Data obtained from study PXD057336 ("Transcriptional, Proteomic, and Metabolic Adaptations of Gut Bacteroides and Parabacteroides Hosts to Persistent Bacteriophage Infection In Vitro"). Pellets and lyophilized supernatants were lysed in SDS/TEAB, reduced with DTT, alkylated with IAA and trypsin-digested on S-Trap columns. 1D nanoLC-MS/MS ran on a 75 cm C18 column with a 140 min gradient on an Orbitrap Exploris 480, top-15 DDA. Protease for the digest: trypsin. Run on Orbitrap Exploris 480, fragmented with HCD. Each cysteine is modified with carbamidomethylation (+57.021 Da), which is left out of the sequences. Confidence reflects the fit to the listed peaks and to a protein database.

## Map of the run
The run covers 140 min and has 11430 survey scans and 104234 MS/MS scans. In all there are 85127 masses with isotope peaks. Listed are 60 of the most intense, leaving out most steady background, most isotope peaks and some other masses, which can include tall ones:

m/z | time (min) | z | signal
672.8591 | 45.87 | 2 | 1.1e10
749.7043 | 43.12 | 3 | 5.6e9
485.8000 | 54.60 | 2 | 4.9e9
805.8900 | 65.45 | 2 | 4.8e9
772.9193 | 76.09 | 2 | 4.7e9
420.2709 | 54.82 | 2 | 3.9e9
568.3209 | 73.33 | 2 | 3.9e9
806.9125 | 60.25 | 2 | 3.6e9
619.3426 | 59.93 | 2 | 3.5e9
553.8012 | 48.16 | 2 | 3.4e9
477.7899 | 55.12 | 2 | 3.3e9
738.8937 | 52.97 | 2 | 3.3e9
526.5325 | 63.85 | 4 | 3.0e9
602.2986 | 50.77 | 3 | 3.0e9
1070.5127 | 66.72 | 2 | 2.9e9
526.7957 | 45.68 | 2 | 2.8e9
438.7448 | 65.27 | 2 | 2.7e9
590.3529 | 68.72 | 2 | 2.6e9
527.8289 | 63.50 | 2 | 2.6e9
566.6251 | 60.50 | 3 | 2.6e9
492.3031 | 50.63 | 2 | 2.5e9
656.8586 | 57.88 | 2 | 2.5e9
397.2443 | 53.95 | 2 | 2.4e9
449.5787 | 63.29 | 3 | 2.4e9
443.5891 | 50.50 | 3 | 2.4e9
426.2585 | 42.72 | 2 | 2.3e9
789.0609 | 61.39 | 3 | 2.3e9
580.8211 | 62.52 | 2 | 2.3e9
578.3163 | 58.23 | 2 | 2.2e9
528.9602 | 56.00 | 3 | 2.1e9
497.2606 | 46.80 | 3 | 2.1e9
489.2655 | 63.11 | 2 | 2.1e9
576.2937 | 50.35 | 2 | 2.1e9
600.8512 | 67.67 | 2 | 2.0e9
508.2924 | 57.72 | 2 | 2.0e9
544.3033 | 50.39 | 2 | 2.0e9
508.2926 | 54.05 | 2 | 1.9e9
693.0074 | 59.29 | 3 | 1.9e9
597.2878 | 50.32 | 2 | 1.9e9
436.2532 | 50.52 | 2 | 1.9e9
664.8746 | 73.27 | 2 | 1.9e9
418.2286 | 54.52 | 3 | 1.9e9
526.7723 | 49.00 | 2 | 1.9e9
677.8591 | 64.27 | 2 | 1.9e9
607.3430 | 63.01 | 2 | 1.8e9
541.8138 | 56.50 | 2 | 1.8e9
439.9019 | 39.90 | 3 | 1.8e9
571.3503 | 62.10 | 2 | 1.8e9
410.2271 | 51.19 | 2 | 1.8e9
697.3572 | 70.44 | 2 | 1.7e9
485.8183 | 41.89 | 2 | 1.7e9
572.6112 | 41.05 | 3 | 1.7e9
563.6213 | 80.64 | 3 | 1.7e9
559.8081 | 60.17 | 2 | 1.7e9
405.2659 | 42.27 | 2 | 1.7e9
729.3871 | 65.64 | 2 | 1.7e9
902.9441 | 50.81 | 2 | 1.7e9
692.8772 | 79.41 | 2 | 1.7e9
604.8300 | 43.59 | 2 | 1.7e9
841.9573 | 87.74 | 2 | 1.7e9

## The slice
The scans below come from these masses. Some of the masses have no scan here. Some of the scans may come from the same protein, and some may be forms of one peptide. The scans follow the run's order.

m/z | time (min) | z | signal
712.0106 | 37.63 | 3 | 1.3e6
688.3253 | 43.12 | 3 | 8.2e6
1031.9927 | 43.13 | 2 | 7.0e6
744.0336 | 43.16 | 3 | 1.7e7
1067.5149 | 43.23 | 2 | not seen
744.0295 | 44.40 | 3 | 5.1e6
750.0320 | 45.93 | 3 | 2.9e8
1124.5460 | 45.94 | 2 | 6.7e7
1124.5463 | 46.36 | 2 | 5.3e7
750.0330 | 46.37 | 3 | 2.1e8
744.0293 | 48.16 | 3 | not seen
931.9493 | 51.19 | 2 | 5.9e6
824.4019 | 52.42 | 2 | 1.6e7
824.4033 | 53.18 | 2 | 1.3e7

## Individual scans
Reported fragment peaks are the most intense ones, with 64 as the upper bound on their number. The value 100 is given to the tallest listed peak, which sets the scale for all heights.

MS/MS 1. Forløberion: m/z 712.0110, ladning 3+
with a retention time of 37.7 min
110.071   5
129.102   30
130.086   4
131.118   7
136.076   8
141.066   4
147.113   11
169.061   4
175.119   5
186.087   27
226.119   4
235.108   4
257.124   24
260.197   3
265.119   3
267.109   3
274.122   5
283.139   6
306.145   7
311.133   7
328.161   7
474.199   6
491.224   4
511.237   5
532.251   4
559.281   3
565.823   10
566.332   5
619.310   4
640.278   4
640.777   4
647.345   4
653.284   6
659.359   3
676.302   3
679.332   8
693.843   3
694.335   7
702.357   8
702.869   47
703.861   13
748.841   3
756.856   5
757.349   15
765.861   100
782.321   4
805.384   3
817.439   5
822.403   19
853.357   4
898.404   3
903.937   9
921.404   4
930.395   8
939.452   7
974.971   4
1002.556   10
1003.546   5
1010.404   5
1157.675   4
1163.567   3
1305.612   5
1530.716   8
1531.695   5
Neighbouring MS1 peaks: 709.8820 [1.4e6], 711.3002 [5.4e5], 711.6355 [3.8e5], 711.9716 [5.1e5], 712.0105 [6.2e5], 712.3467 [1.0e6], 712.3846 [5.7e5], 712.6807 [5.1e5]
Possible identities:
1. ANAAYIPQNDNTNKTDQQK (confidence 90%)
Protein: Cell surface protein (DWX27_23740, A0AAQ0LIL2, Bacteroides intestinalis)
What each peak is: y1-H2O 129.10, y1-NH3 130.09, imm. Y 136.08, y1 147.11, b2-NH3 169.06, b2 186.09, int. PQ 226.12, int. AY 235.11, b3 257.12, int. AAY 306.15, b4-NH3 311.13, b4 328.16, b5-NH3 474.20, b5 491.22, y5 619.31, y13-H2O²⁺ 756.86, y13-NH3²⁺ 757.35, y13²⁺ 765.86, y14²⁺ 822.40, y15²⁺ 903.94, y16²⁺ 939.45, y17²⁺ 974.97, y11 1305.61, y13 1530.72

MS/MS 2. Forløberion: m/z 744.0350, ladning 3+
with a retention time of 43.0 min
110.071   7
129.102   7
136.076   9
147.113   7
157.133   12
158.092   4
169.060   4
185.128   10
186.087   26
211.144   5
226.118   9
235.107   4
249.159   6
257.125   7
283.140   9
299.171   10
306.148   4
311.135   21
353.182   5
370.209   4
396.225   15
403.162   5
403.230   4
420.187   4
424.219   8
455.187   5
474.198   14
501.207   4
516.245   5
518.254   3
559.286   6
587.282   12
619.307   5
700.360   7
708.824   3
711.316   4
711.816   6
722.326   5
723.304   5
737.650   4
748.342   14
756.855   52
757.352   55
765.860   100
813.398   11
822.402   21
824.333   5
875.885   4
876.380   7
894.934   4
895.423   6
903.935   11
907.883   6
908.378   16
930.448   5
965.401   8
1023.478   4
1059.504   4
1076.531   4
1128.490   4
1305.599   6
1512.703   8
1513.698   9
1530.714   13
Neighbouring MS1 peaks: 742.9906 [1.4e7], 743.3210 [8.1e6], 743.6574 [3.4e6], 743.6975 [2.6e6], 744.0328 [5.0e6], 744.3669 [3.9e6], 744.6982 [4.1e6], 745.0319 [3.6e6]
Possible identities: unidentified

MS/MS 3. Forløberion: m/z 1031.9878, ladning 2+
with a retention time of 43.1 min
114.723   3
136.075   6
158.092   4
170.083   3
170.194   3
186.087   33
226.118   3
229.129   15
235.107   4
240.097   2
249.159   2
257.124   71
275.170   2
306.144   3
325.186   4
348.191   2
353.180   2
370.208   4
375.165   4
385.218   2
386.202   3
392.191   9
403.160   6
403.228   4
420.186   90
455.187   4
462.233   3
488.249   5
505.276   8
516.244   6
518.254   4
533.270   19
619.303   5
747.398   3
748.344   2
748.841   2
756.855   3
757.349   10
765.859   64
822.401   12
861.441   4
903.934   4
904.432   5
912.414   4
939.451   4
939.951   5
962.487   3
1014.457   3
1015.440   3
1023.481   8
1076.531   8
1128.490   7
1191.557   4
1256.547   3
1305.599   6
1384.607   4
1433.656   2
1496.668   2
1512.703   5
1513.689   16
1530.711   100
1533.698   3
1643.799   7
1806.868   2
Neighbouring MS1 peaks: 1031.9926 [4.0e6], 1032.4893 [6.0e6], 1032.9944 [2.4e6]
Compared with scan 1, this peptide measures about 71.05 Da lighter. Shared peaks include that scan's y5, y11, y13, y13²⁺, y14²⁺, y15²⁺ and y16²⁺.
Possible identities:
1. NAAYIPQNDNTNKTDQQK (confidence 99%)
Protein: Cell surface protein (DWX27_23740, A0AAQ0LIL2, Bacteroides intestinalis)
What each peak is: imm. Y 136.08, a2 158.09, b2 186.09, int. PQ 226.12, a3 229.13, int. AY 235.11, b3-NH3 240.10, b3 257.12, y2 275.17, int. AAY 306.14, int. AYI 348.19, y3-H2O 385.22, y3-NH3 386.20, a4 392.19, b4-NH3 403.16, y3 403.23, b4 420.19, int. PQND 455.19, a5 505.28, b5-NH3 516.24, y4 518.25, b5 533.27, y5 619.30, y6 747.40, y13-H2O²⁺ 756.86, y13-NH3²⁺ 757.35, y13²⁺ 765.86, y14²⁺ 822.40, y7 861.44, y15²⁺ 903.93, y15²⁺ 13C 904.43, y16²⁺ 939.45, y16²⁺ 13C 939.95, y8 962.49, prec-NH3²⁺ 1023.48, y9 1076.53, y10 1191.56, y11 1305.60, y12 1433.66, y13-H2O 1512.70, y13-NH3 1513.69, y13 1530.71, y14 1643.80, y15 1806.87

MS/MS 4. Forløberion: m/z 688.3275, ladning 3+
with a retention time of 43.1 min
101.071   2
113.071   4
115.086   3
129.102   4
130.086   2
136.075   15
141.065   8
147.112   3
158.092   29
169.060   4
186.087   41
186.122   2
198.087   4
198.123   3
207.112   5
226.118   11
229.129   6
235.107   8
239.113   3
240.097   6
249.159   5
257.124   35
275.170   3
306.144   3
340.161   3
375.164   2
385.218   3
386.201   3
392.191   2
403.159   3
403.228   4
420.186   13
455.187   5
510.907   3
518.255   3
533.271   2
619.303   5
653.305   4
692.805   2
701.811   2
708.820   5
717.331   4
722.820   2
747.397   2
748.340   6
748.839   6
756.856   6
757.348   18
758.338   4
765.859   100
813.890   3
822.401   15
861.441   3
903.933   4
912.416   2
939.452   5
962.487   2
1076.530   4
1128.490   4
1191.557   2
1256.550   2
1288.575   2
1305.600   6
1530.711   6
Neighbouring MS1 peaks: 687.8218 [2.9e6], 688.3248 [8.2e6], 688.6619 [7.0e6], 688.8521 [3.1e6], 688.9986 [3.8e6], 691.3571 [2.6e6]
The same neutral mass as scan 3, at another charge and at about the same time. Shared peaks include that scan's y9, y10, y11, y13, y13²⁺, y14²⁺, y15²⁺ and y16²⁺.
Possible identities:
1. NAAYIPQNDNTNKTDQQK (confidence 99%)
Protein: Cell surface protein (DWX27_23740, A0AAQ0LIL2, Bacteroides intestinalis)
What each peak is: imm. Q 101.07, y1-H2O 129.10, y1-NH3 130.09, imm. Y 136.08, y1 147.11, a2 158.09, b2-NH3 169.06, b2 186.09, int. PQ-CO 198.12, int. AY-CO 207.11, int. PQ 226.12, a3 229.13, int. AY 235.11, b3-H2O 239.11, b3-NH3 240.10, b3 257.12, y2 275.17, int. AAY 306.14, int. PQN 340.16, y3-H2O 385.22, y3-NH3 386.20, a4 392.19, b4-NH3 403.16, y3 403.23, b4 420.19, int. PQND 455.19, y4 518.26, b5 533.27, y5 619.30, y11²⁺ 653.31, y12-NH3²⁺ 708.82, y12²⁺ 717.33, y6 747.40, y13-H2O²⁺ 756.86, y13-NH3²⁺ 757.35, y13²⁺ 765.86, y14-NH3²⁺ 813.89, y14²⁺ 822.40, y7 861.44, y15²⁺ 903.93, y16²⁺ 939.45, y8 962.49, y9 1076.53, y10 1191.56, y11-NH3 1288.58, y11 1305.60, y13 1530.71

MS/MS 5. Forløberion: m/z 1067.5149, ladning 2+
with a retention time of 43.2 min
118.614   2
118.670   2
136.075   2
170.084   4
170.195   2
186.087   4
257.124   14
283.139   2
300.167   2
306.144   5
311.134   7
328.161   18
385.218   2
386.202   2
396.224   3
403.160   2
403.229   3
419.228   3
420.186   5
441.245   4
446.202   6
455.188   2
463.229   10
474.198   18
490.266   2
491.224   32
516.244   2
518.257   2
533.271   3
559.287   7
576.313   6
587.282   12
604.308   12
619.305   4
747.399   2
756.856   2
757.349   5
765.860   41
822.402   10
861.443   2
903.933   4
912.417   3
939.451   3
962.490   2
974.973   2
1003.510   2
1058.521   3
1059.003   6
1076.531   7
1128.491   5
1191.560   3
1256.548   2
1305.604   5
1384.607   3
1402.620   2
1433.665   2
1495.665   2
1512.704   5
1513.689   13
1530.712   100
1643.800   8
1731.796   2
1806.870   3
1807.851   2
The same neutral mass as scan 1, in a different charge state, but 6 min later. The peaks in common include that scan's y5, y11, y13, y13²⁺, y14²⁺, y15²⁺, y16²⁺ and y17²⁺.
Possible identities:
1. ANAAYIPQNDNTNKTDQQK (confidence 99%)
Protein: Cell surface protein (DWX27_23740, A0AAQ0LIL2, Bacteroides intestinalis)
What each peak is: imm. Y 136.08, b2 186.09, b3 257.12, a4 300.17, int. AAY 306.14, b4-NH3 311.13, b4 328.16, y3-H2O 385.22, y3-NH3 386.20, y3 403.23, int. AAYI 419.23, int. NAAY 420.19, int. PQND 455.19, a5 463.23, b5-NH3 474.20, b5 491.22, y4 518.26, a6 576.31, b6-NH3 587.28, b6 604.31, y5 619.31, y6 747.40, y13-H2O²⁺ 756.86, y13-NH3²⁺ 757.35, y13²⁺ 765.86, y14²⁺ 822.40, y7 861.44, y15²⁺ 903.93, y16²⁺ 939.45, y8 962.49, y17²⁺ 974.97, prec-NH3²⁺ 1059.00, y9 1076.53, y10 1191.56, b12-NH3 1256.55, y11 1305.60, y12 1433.67, y13-H2O 1512.70, y13-NH3 1513.69, y13 1530.71, y14 1643.80, b16 1731.80, y15 1806.87

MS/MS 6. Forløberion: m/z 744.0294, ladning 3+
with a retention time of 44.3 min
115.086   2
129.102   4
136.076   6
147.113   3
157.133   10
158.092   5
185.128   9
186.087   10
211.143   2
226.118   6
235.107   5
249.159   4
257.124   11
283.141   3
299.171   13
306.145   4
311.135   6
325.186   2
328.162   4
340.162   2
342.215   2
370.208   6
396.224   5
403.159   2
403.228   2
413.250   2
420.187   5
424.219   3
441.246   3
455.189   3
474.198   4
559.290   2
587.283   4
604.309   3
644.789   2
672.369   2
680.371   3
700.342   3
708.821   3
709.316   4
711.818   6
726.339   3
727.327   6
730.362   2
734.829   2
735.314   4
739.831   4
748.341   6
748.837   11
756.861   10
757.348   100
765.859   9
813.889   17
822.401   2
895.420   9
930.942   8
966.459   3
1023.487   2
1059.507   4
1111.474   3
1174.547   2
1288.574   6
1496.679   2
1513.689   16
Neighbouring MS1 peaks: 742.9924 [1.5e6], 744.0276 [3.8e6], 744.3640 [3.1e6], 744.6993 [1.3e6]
Possible identities:
1. LANAAYIPQNDNTN(-17.03)KTDQQK (confidence 25%)
2. LANAAYIPQNDN(-17.03)TNKTDQQK (confidence 25%)
3. LANAAYIPQNDNTNKTDQ(-17.03)QK (confidence 5%)
4. LANAAYIPQNDNTNKTDQQ(-17.03)K (confidence 5%)
5. something else (confidence 40%)
The doubt is over which residue is modified.
Protein: Cell surface protein (DWX27_23740, A0AAQ0LIL2, Bacteroides intestinalis), if the peptide is right
What each peak is, taking the likeliest candidate: y1-H2O 129.10, imm. Y 136.08, y1 147.11, a2 157.13, int. AN-CO 158.09, b2 185.13, int. AN 186.09, int. IP 211.14, int. PQ 226.12, int. AY 235.11, int. QQ 257.12, b3 299.17, int. AAY 306.15, int. ANAA 328.16, int. PQN 340.16, a4 342.22, b4 370.21, y3 403.23, a5 413.25, int. NAAY 420.19, b5-NH3 424.22, b5 441.25, int. PQND 455.19, b6-NH3 587.28, b6 604.31, y11²⁺ 644.79, y12²⁺ 708.82, y13-H2O²⁺ 748.34, y13-NH3²⁺ 748.84, y13²⁺ 757.35, y14²⁺ 813.89, y15²⁺ 895.42, y16²⁺ 930.94, y17²⁺ 966.46, y18²⁺ 1023.49, y9 1059.51, y11 1288.57, y13 1513.69

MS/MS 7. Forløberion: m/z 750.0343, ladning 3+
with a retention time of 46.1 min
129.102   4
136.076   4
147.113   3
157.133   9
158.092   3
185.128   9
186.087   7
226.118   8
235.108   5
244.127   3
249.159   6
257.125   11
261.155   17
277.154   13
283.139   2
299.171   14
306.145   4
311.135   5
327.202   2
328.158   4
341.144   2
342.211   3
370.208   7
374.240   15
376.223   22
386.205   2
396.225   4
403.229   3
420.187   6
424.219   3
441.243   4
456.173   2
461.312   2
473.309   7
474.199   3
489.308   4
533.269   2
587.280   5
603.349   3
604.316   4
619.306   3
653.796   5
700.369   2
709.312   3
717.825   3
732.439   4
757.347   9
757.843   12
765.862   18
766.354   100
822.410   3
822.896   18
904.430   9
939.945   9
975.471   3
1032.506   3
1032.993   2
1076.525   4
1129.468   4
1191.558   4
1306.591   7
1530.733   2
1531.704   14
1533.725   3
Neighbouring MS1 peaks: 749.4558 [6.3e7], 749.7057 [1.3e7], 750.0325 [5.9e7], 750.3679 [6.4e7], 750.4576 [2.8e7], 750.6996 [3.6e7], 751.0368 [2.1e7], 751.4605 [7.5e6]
Compared with scan 5, this peptide measures about 114.07 Da heavier. Shared peaks include that scan's y3, y5, y9 and y10. Moved by the same mass, divided by the ion's charge: scan 5's y13²⁺ to 822.90 (y14²⁺ here).
Possible identities:
1. LANAAYIPQN(+0.98)DNTNKTDQQK (confidence 98%)
Protein: Cell surface protein (DWX27_23740, A0AAQ0LIL2, Bacteroides intestinalis)
What each peak is: y1-H2O 129.10, imm. Y 136.08, y1 147.11, a2 157.13, int. AN-CO 158.09, b2 185.13, int. AN 186.09, int. PQ 226.12, int. AY 235.11, int. YI-CO 249.16, int. QQ 257.13, int. YI 277.15, b3 299.17, int. AAY 306.15, int. PQN(+0.98) 341.14, a4 342.21, b4 370.21, y3-NH3 386.21, y3 403.23, int. NAAY 420.19, b5-NH3 424.22, b5 441.24, int. PQN(+0.98)D 456.17, b6-NH3 587.28, b6 604.32, y5 619.31, y11²⁺ 653.80, b7-NH3 700.37, y12-NH3²⁺ 709.31, y12²⁺ 717.83, y13-H2O²⁺ 757.35, y13-NH3²⁺ 757.84, y13²⁺ 766.35, y14²⁺ 822.90, y15²⁺ 904.43, y16²⁺ 939.95, y17²⁺ 975.47, y9 1076.53, y10 1191.56, y11 1306.59, y13 1531.70

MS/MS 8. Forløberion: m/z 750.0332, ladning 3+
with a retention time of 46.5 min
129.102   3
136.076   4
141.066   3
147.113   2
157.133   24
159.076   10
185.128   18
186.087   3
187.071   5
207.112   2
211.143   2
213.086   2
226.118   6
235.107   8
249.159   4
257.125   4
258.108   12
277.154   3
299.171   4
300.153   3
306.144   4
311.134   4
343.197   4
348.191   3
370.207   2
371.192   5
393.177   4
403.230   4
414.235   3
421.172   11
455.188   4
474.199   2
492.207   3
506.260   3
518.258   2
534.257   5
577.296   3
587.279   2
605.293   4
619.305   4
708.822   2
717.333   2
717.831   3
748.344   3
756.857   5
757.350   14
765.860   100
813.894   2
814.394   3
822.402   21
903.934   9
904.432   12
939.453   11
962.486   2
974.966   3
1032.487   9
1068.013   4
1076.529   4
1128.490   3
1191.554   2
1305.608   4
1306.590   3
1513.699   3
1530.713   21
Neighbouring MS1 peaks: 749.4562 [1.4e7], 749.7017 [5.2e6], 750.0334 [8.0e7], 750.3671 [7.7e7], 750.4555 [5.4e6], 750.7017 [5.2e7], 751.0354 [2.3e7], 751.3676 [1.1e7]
The same precursor as scan 7 and at about the same time. A modification may sit on another residue here, which would move the fragments between the two sites. The peaks in common include that scan's b2, y1, y3, y5, y9 and y10.
Possible identities:
1. LAN(+0.98)AAYIPQNDNTNKTDQQK (confidence 98%)
Protein: Cell surface protein (DWX27_23740, A0AAQ0LIL2, Bacteroides intestinalis)
What each peak is: y1-H2O 129.10, imm. Y 136.08, y1 147.11, a2 157.13, int. AN(+0.98)-CO 159.08, b2 185.13, int. AN(+0.98) 187.07, int. AY-CO 207.11, int. IP 211.14, int. PQ 226.12, int. AY 235.11, int. YI-CO 249.16, int. QQ 257.13, int. AN(+0.98)A 258.11, int. YI 277.15, b3 300.15, int. AAY 306.14, a4 343.20, int. AYI 348.19, b4 371.19, y3 403.23, int. N(+0.98)AAY 421.17, int. PQND 455.19, y4 518.26, a6 577.30, b6-H2O 587.28, b6 605.29, y5 619.31, y12-NH3²⁺ 708.82, y12²⁺ 717.33, y12²⁺ 13C 717.83, y13-H2O²⁺ 756.86, y13-NH3²⁺ 757.35, y13²⁺ 765.86, y14-NH3²⁺ 813.89, y14-NH3²⁺ 13C 814.39, y14²⁺ 822.40, y15²⁺ 903.93, y15²⁺ 13C 904.43, y16²⁺ 939.45, y8 962.49, y17²⁺ 974.97, y18²⁺ 1032.49, y9 1076.53, y10 1191.55, y11 1305.61, y13-NH3 1513.70, y13 1530.71

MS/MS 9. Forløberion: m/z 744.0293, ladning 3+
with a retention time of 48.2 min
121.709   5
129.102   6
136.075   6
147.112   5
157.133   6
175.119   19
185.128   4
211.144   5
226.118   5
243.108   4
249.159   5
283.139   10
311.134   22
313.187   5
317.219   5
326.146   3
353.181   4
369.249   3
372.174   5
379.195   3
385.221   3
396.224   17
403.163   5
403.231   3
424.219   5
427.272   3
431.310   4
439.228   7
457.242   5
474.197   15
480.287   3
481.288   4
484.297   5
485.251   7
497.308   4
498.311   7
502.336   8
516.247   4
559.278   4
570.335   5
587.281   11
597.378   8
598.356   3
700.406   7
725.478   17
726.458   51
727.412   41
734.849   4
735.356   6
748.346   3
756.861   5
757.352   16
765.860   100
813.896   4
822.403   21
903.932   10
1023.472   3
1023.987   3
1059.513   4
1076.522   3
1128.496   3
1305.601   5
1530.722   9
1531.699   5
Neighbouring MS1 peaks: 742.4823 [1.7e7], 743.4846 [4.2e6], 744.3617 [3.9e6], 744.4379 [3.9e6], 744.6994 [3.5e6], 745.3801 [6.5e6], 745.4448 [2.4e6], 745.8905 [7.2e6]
Possible identities:
1. LAN(-17.03)AAYIPQNDNTNKTDQQK (confidence 40%)
2. something else (confidence 60%)
Protein: Cell surface protein (DWX27_23740, A0AAQ0LIL2, Bacteroides intestinalis), if the peptide is right
What each peak is: y1-H2O 129.10, imm. Y 136.08, y1 147.11, a2 157.13, b2 185.13, int. AN(-17.03)AA 311.13, b4 353.18, y3-H2O 385.22, a5 396.22, int. N(-17.03)AAY 403.16, y3 403.23, b5 424.22, b6 587.28, y13-H2O²⁺ 756.86, y13-NH3²⁺ 757.35, y13²⁺ 765.86, y14-NH3²⁺ 813.90, y14²⁺ 822.40, y15²⁺ 903.93, y18²⁺ 1023.47, y9-NH3 1059.51, y9 1076.52, y11 1305.60, y13 1530.72

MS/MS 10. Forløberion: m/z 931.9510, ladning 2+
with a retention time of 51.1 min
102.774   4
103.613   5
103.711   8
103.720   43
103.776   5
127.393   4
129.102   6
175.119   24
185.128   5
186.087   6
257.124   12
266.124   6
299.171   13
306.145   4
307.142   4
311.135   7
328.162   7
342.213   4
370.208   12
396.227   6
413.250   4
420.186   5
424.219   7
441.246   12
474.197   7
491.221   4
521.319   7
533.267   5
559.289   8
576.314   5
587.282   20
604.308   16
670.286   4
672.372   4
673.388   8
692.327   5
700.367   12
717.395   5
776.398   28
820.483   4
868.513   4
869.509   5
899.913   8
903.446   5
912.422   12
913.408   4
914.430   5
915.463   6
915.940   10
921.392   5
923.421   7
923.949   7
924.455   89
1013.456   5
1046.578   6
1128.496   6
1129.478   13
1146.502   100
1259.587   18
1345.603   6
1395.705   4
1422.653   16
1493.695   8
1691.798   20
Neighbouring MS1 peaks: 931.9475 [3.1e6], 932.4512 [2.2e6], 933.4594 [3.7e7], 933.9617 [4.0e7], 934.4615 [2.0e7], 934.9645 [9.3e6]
Relative to scan 7, the neutral mass is about 385.19 Da lighter. The peaks in common include scan 7's b2, b3, b4, b5 and b6. Shifted by that mass: scan 7's y11 to 921.39 (y8 here), y13 to 1146.50 (y10 here).
Possible identities:
1. LANAAYIPQNDNTNKTD (confidence 99%)
Protein: Cell surface protein (DWX27_23740, A0AAQ0LIL2, Bacteroides intestinalis)
What each peak is: b2 185.13, int. ANA 257.12, b3 299.17, int. AAY 306.15, int. ANAA 328.16, a4 342.21, b4 370.21, a5 413.25, int. NAAY 420.19, b5-NH3 424.22, b5 441.25, a6 576.31, b6-NH3 587.28, b6 604.31, y6 692.33, b7-NH3 700.37, b7 717.40, y8 921.39, y10-H2O 1128.50, y10-NH3 1129.48, y10 1146.50, y11 1259.59, y12 1422.65, y13 1493.70

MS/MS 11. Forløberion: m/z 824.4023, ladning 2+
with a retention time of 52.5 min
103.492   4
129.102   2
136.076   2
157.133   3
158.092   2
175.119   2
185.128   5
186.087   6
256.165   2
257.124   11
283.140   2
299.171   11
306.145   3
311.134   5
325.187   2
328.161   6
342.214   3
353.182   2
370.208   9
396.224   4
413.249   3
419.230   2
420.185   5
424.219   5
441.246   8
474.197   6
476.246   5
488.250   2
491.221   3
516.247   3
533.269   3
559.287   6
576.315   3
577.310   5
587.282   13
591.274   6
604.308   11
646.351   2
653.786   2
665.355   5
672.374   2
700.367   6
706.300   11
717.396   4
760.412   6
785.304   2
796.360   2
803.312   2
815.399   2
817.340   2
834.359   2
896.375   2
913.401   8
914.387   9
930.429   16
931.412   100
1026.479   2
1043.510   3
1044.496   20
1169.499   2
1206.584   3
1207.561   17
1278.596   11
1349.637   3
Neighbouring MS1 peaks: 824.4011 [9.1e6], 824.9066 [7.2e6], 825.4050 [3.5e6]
Compared with scan 8, this peptide measures about 600.29 Da lighter. The peaks in common include scan 8's b2. Moved by the same mass: that scan's y9 to 476.25 (y4 here), y10 to 591.27 (y5 here).
Possible identities:
1. LANAAYIPQN(+0.98)DNTNK (confidence 99%)
Protein: Cell surface protein (DWX27_23740, A0AAQ0LIL2, Bacteroides intestinalis)
What each peak is: y1-H2O 129.10, imm. Y 136.08, a2 157.13, int. AN-CO 158.09, b2 185.13, int. AN 186.09, int. ANA 257.12, b3 299.17, int. AAY 306.15, int. ANAA 328.16, a4 342.21, b4-NH3 353.18, b4 370.21, a5 413.25, int. AAYI 419.23, int. NAAY 420.19, b5-NH3 424.22, b5 441.25, y4 476.25, a6 576.32, b6-NH3 587.28, y5 591.27, b6 604.31, b7-NH3 700.37, y6 706.30, b7 717.40, prec-H2O²⁺ 815.40, y7-NH3 817.34, y7 834.36, y8-H2O 913.40, y8-NH3 914.39, y8 931.41, y9-H2O 1026.48, y9 1044.50, y10 1207.56, y11 1278.60, y12 1349.64

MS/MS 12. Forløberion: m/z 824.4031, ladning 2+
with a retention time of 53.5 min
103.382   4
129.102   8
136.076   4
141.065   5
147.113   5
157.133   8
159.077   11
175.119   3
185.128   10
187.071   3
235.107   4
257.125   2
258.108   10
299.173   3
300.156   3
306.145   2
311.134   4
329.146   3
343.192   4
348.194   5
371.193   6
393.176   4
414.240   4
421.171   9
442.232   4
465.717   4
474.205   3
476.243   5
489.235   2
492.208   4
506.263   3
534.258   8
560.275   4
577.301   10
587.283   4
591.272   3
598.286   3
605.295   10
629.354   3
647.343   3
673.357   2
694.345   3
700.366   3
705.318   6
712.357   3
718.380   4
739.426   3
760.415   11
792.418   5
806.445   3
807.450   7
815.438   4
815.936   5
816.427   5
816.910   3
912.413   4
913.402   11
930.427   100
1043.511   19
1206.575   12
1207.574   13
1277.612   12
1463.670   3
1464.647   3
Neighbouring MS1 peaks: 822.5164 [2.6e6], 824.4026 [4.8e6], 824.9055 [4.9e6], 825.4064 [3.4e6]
Same precursor as scan 11. A modification may sit on another residue here, which would move the fragments between the two sites. Shared peaks include that scan's b2, y4 and y5.
Possible identities:
1. LAN(+0.98)AAYIPQNDNTNK (confidence 98%)
Protein: Cell surface protein (DWX27_23740, A0AAQ0LIL2, Bacteroides intestinalis)
What each peak is: y1-H2O 129.10, imm. Y 136.08, y1 147.11, a2 157.13, int. AN(+0.98)-CO 159.08, b2 185.13, int. AN(+0.98) 187.07, int. AY 235.11, int. AN(+0.98)A 258.11, b3 300.16, int. AAY 306.15, int. AN(+0.98)AA 329.15, int. AYI 348.19, b4 371.19, int. N(+0.98)AAY 421.17, b5 442.23, y8²⁺ 465.72, y4 476.24, a6 577.30, b6-H2O 587.28, y5 591.27, b6 605.30, b7-H2O 700.37, y6 705.32, b7 718.38, b8 815.44, y8-H2O 912.41, y8-NH3 913.40, y8 930.43, y9 1043.51, y10 1206.58, y10 13C 1207.57, y11 1277.61, y13 1463.67

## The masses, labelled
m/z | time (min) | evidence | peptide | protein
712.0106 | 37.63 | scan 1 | ANAAYIPQNDNTNKTDQQK | Cell surface protein (A0AAQ0LIL2)
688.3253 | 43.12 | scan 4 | NAAYIPQNDNTNKTDQQK | Cell surface protein (A0AAQ0LIL2)
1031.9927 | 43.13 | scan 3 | NAAYIPQNDNTNKTDQQK | Cell surface protein (A0AAQ0LIL2)
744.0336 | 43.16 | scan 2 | no label | -
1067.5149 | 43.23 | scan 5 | ANAAYIPQNDNTNKTDQQK | Cell surface protein (A0AAQ0LIL2)
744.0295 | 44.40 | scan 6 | LANAAYIPQNDNTN(-17.03)KTDQQK (only a guess) | Cell surface protein (A0AAQ0LIL2), if the peptide is right
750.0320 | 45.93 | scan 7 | LANAAYIPQN(+0.98)DNTNKTDQQK | Cell surface protein (A0AAQ0LIL2)
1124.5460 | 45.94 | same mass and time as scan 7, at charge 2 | LANAAYIPQN(+0.98)DNTNKTDQQK | Cell surface protein (A0AAQ0LIL2)
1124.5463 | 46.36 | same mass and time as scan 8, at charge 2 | LAN(+0.98)AAYIPQNDNTNKTDQQK | Cell surface protein (A0AAQ0LIL2)
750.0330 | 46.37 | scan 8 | LAN(+0.98)AAYIPQNDNTNKTDQQK | Cell surface protein (A0AAQ0LIL2)
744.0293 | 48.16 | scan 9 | LAN(-17.03)AAYIPQNDNTNKTDQQK (only a guess) | Cell surface protein (A0AAQ0LIL2), if the peptide is right
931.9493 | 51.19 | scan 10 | LANAAYIPQNDNTNKTD | Cell surface protein (A0AAQ0LIL2)
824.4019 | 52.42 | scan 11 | LANAAYIPQN(+0.98)DNTNK | Cell surface protein (A0AAQ0LIL2)
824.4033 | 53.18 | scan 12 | LAN(+0.98)AAYIPQNDNTNK | Cell surface protein (A0AAQ0LIL2)

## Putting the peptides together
- Scans 1, 3, 4, 5, 7, 8, 10, 11 and 12: 5 peptides of Cell surface protein (DWX27_23740, A0AAQ0LIL2, Bacteroides intestinalis). These scans cover residues 454-473 of its 1050 residues. Scans 6 and 9 may belong here too.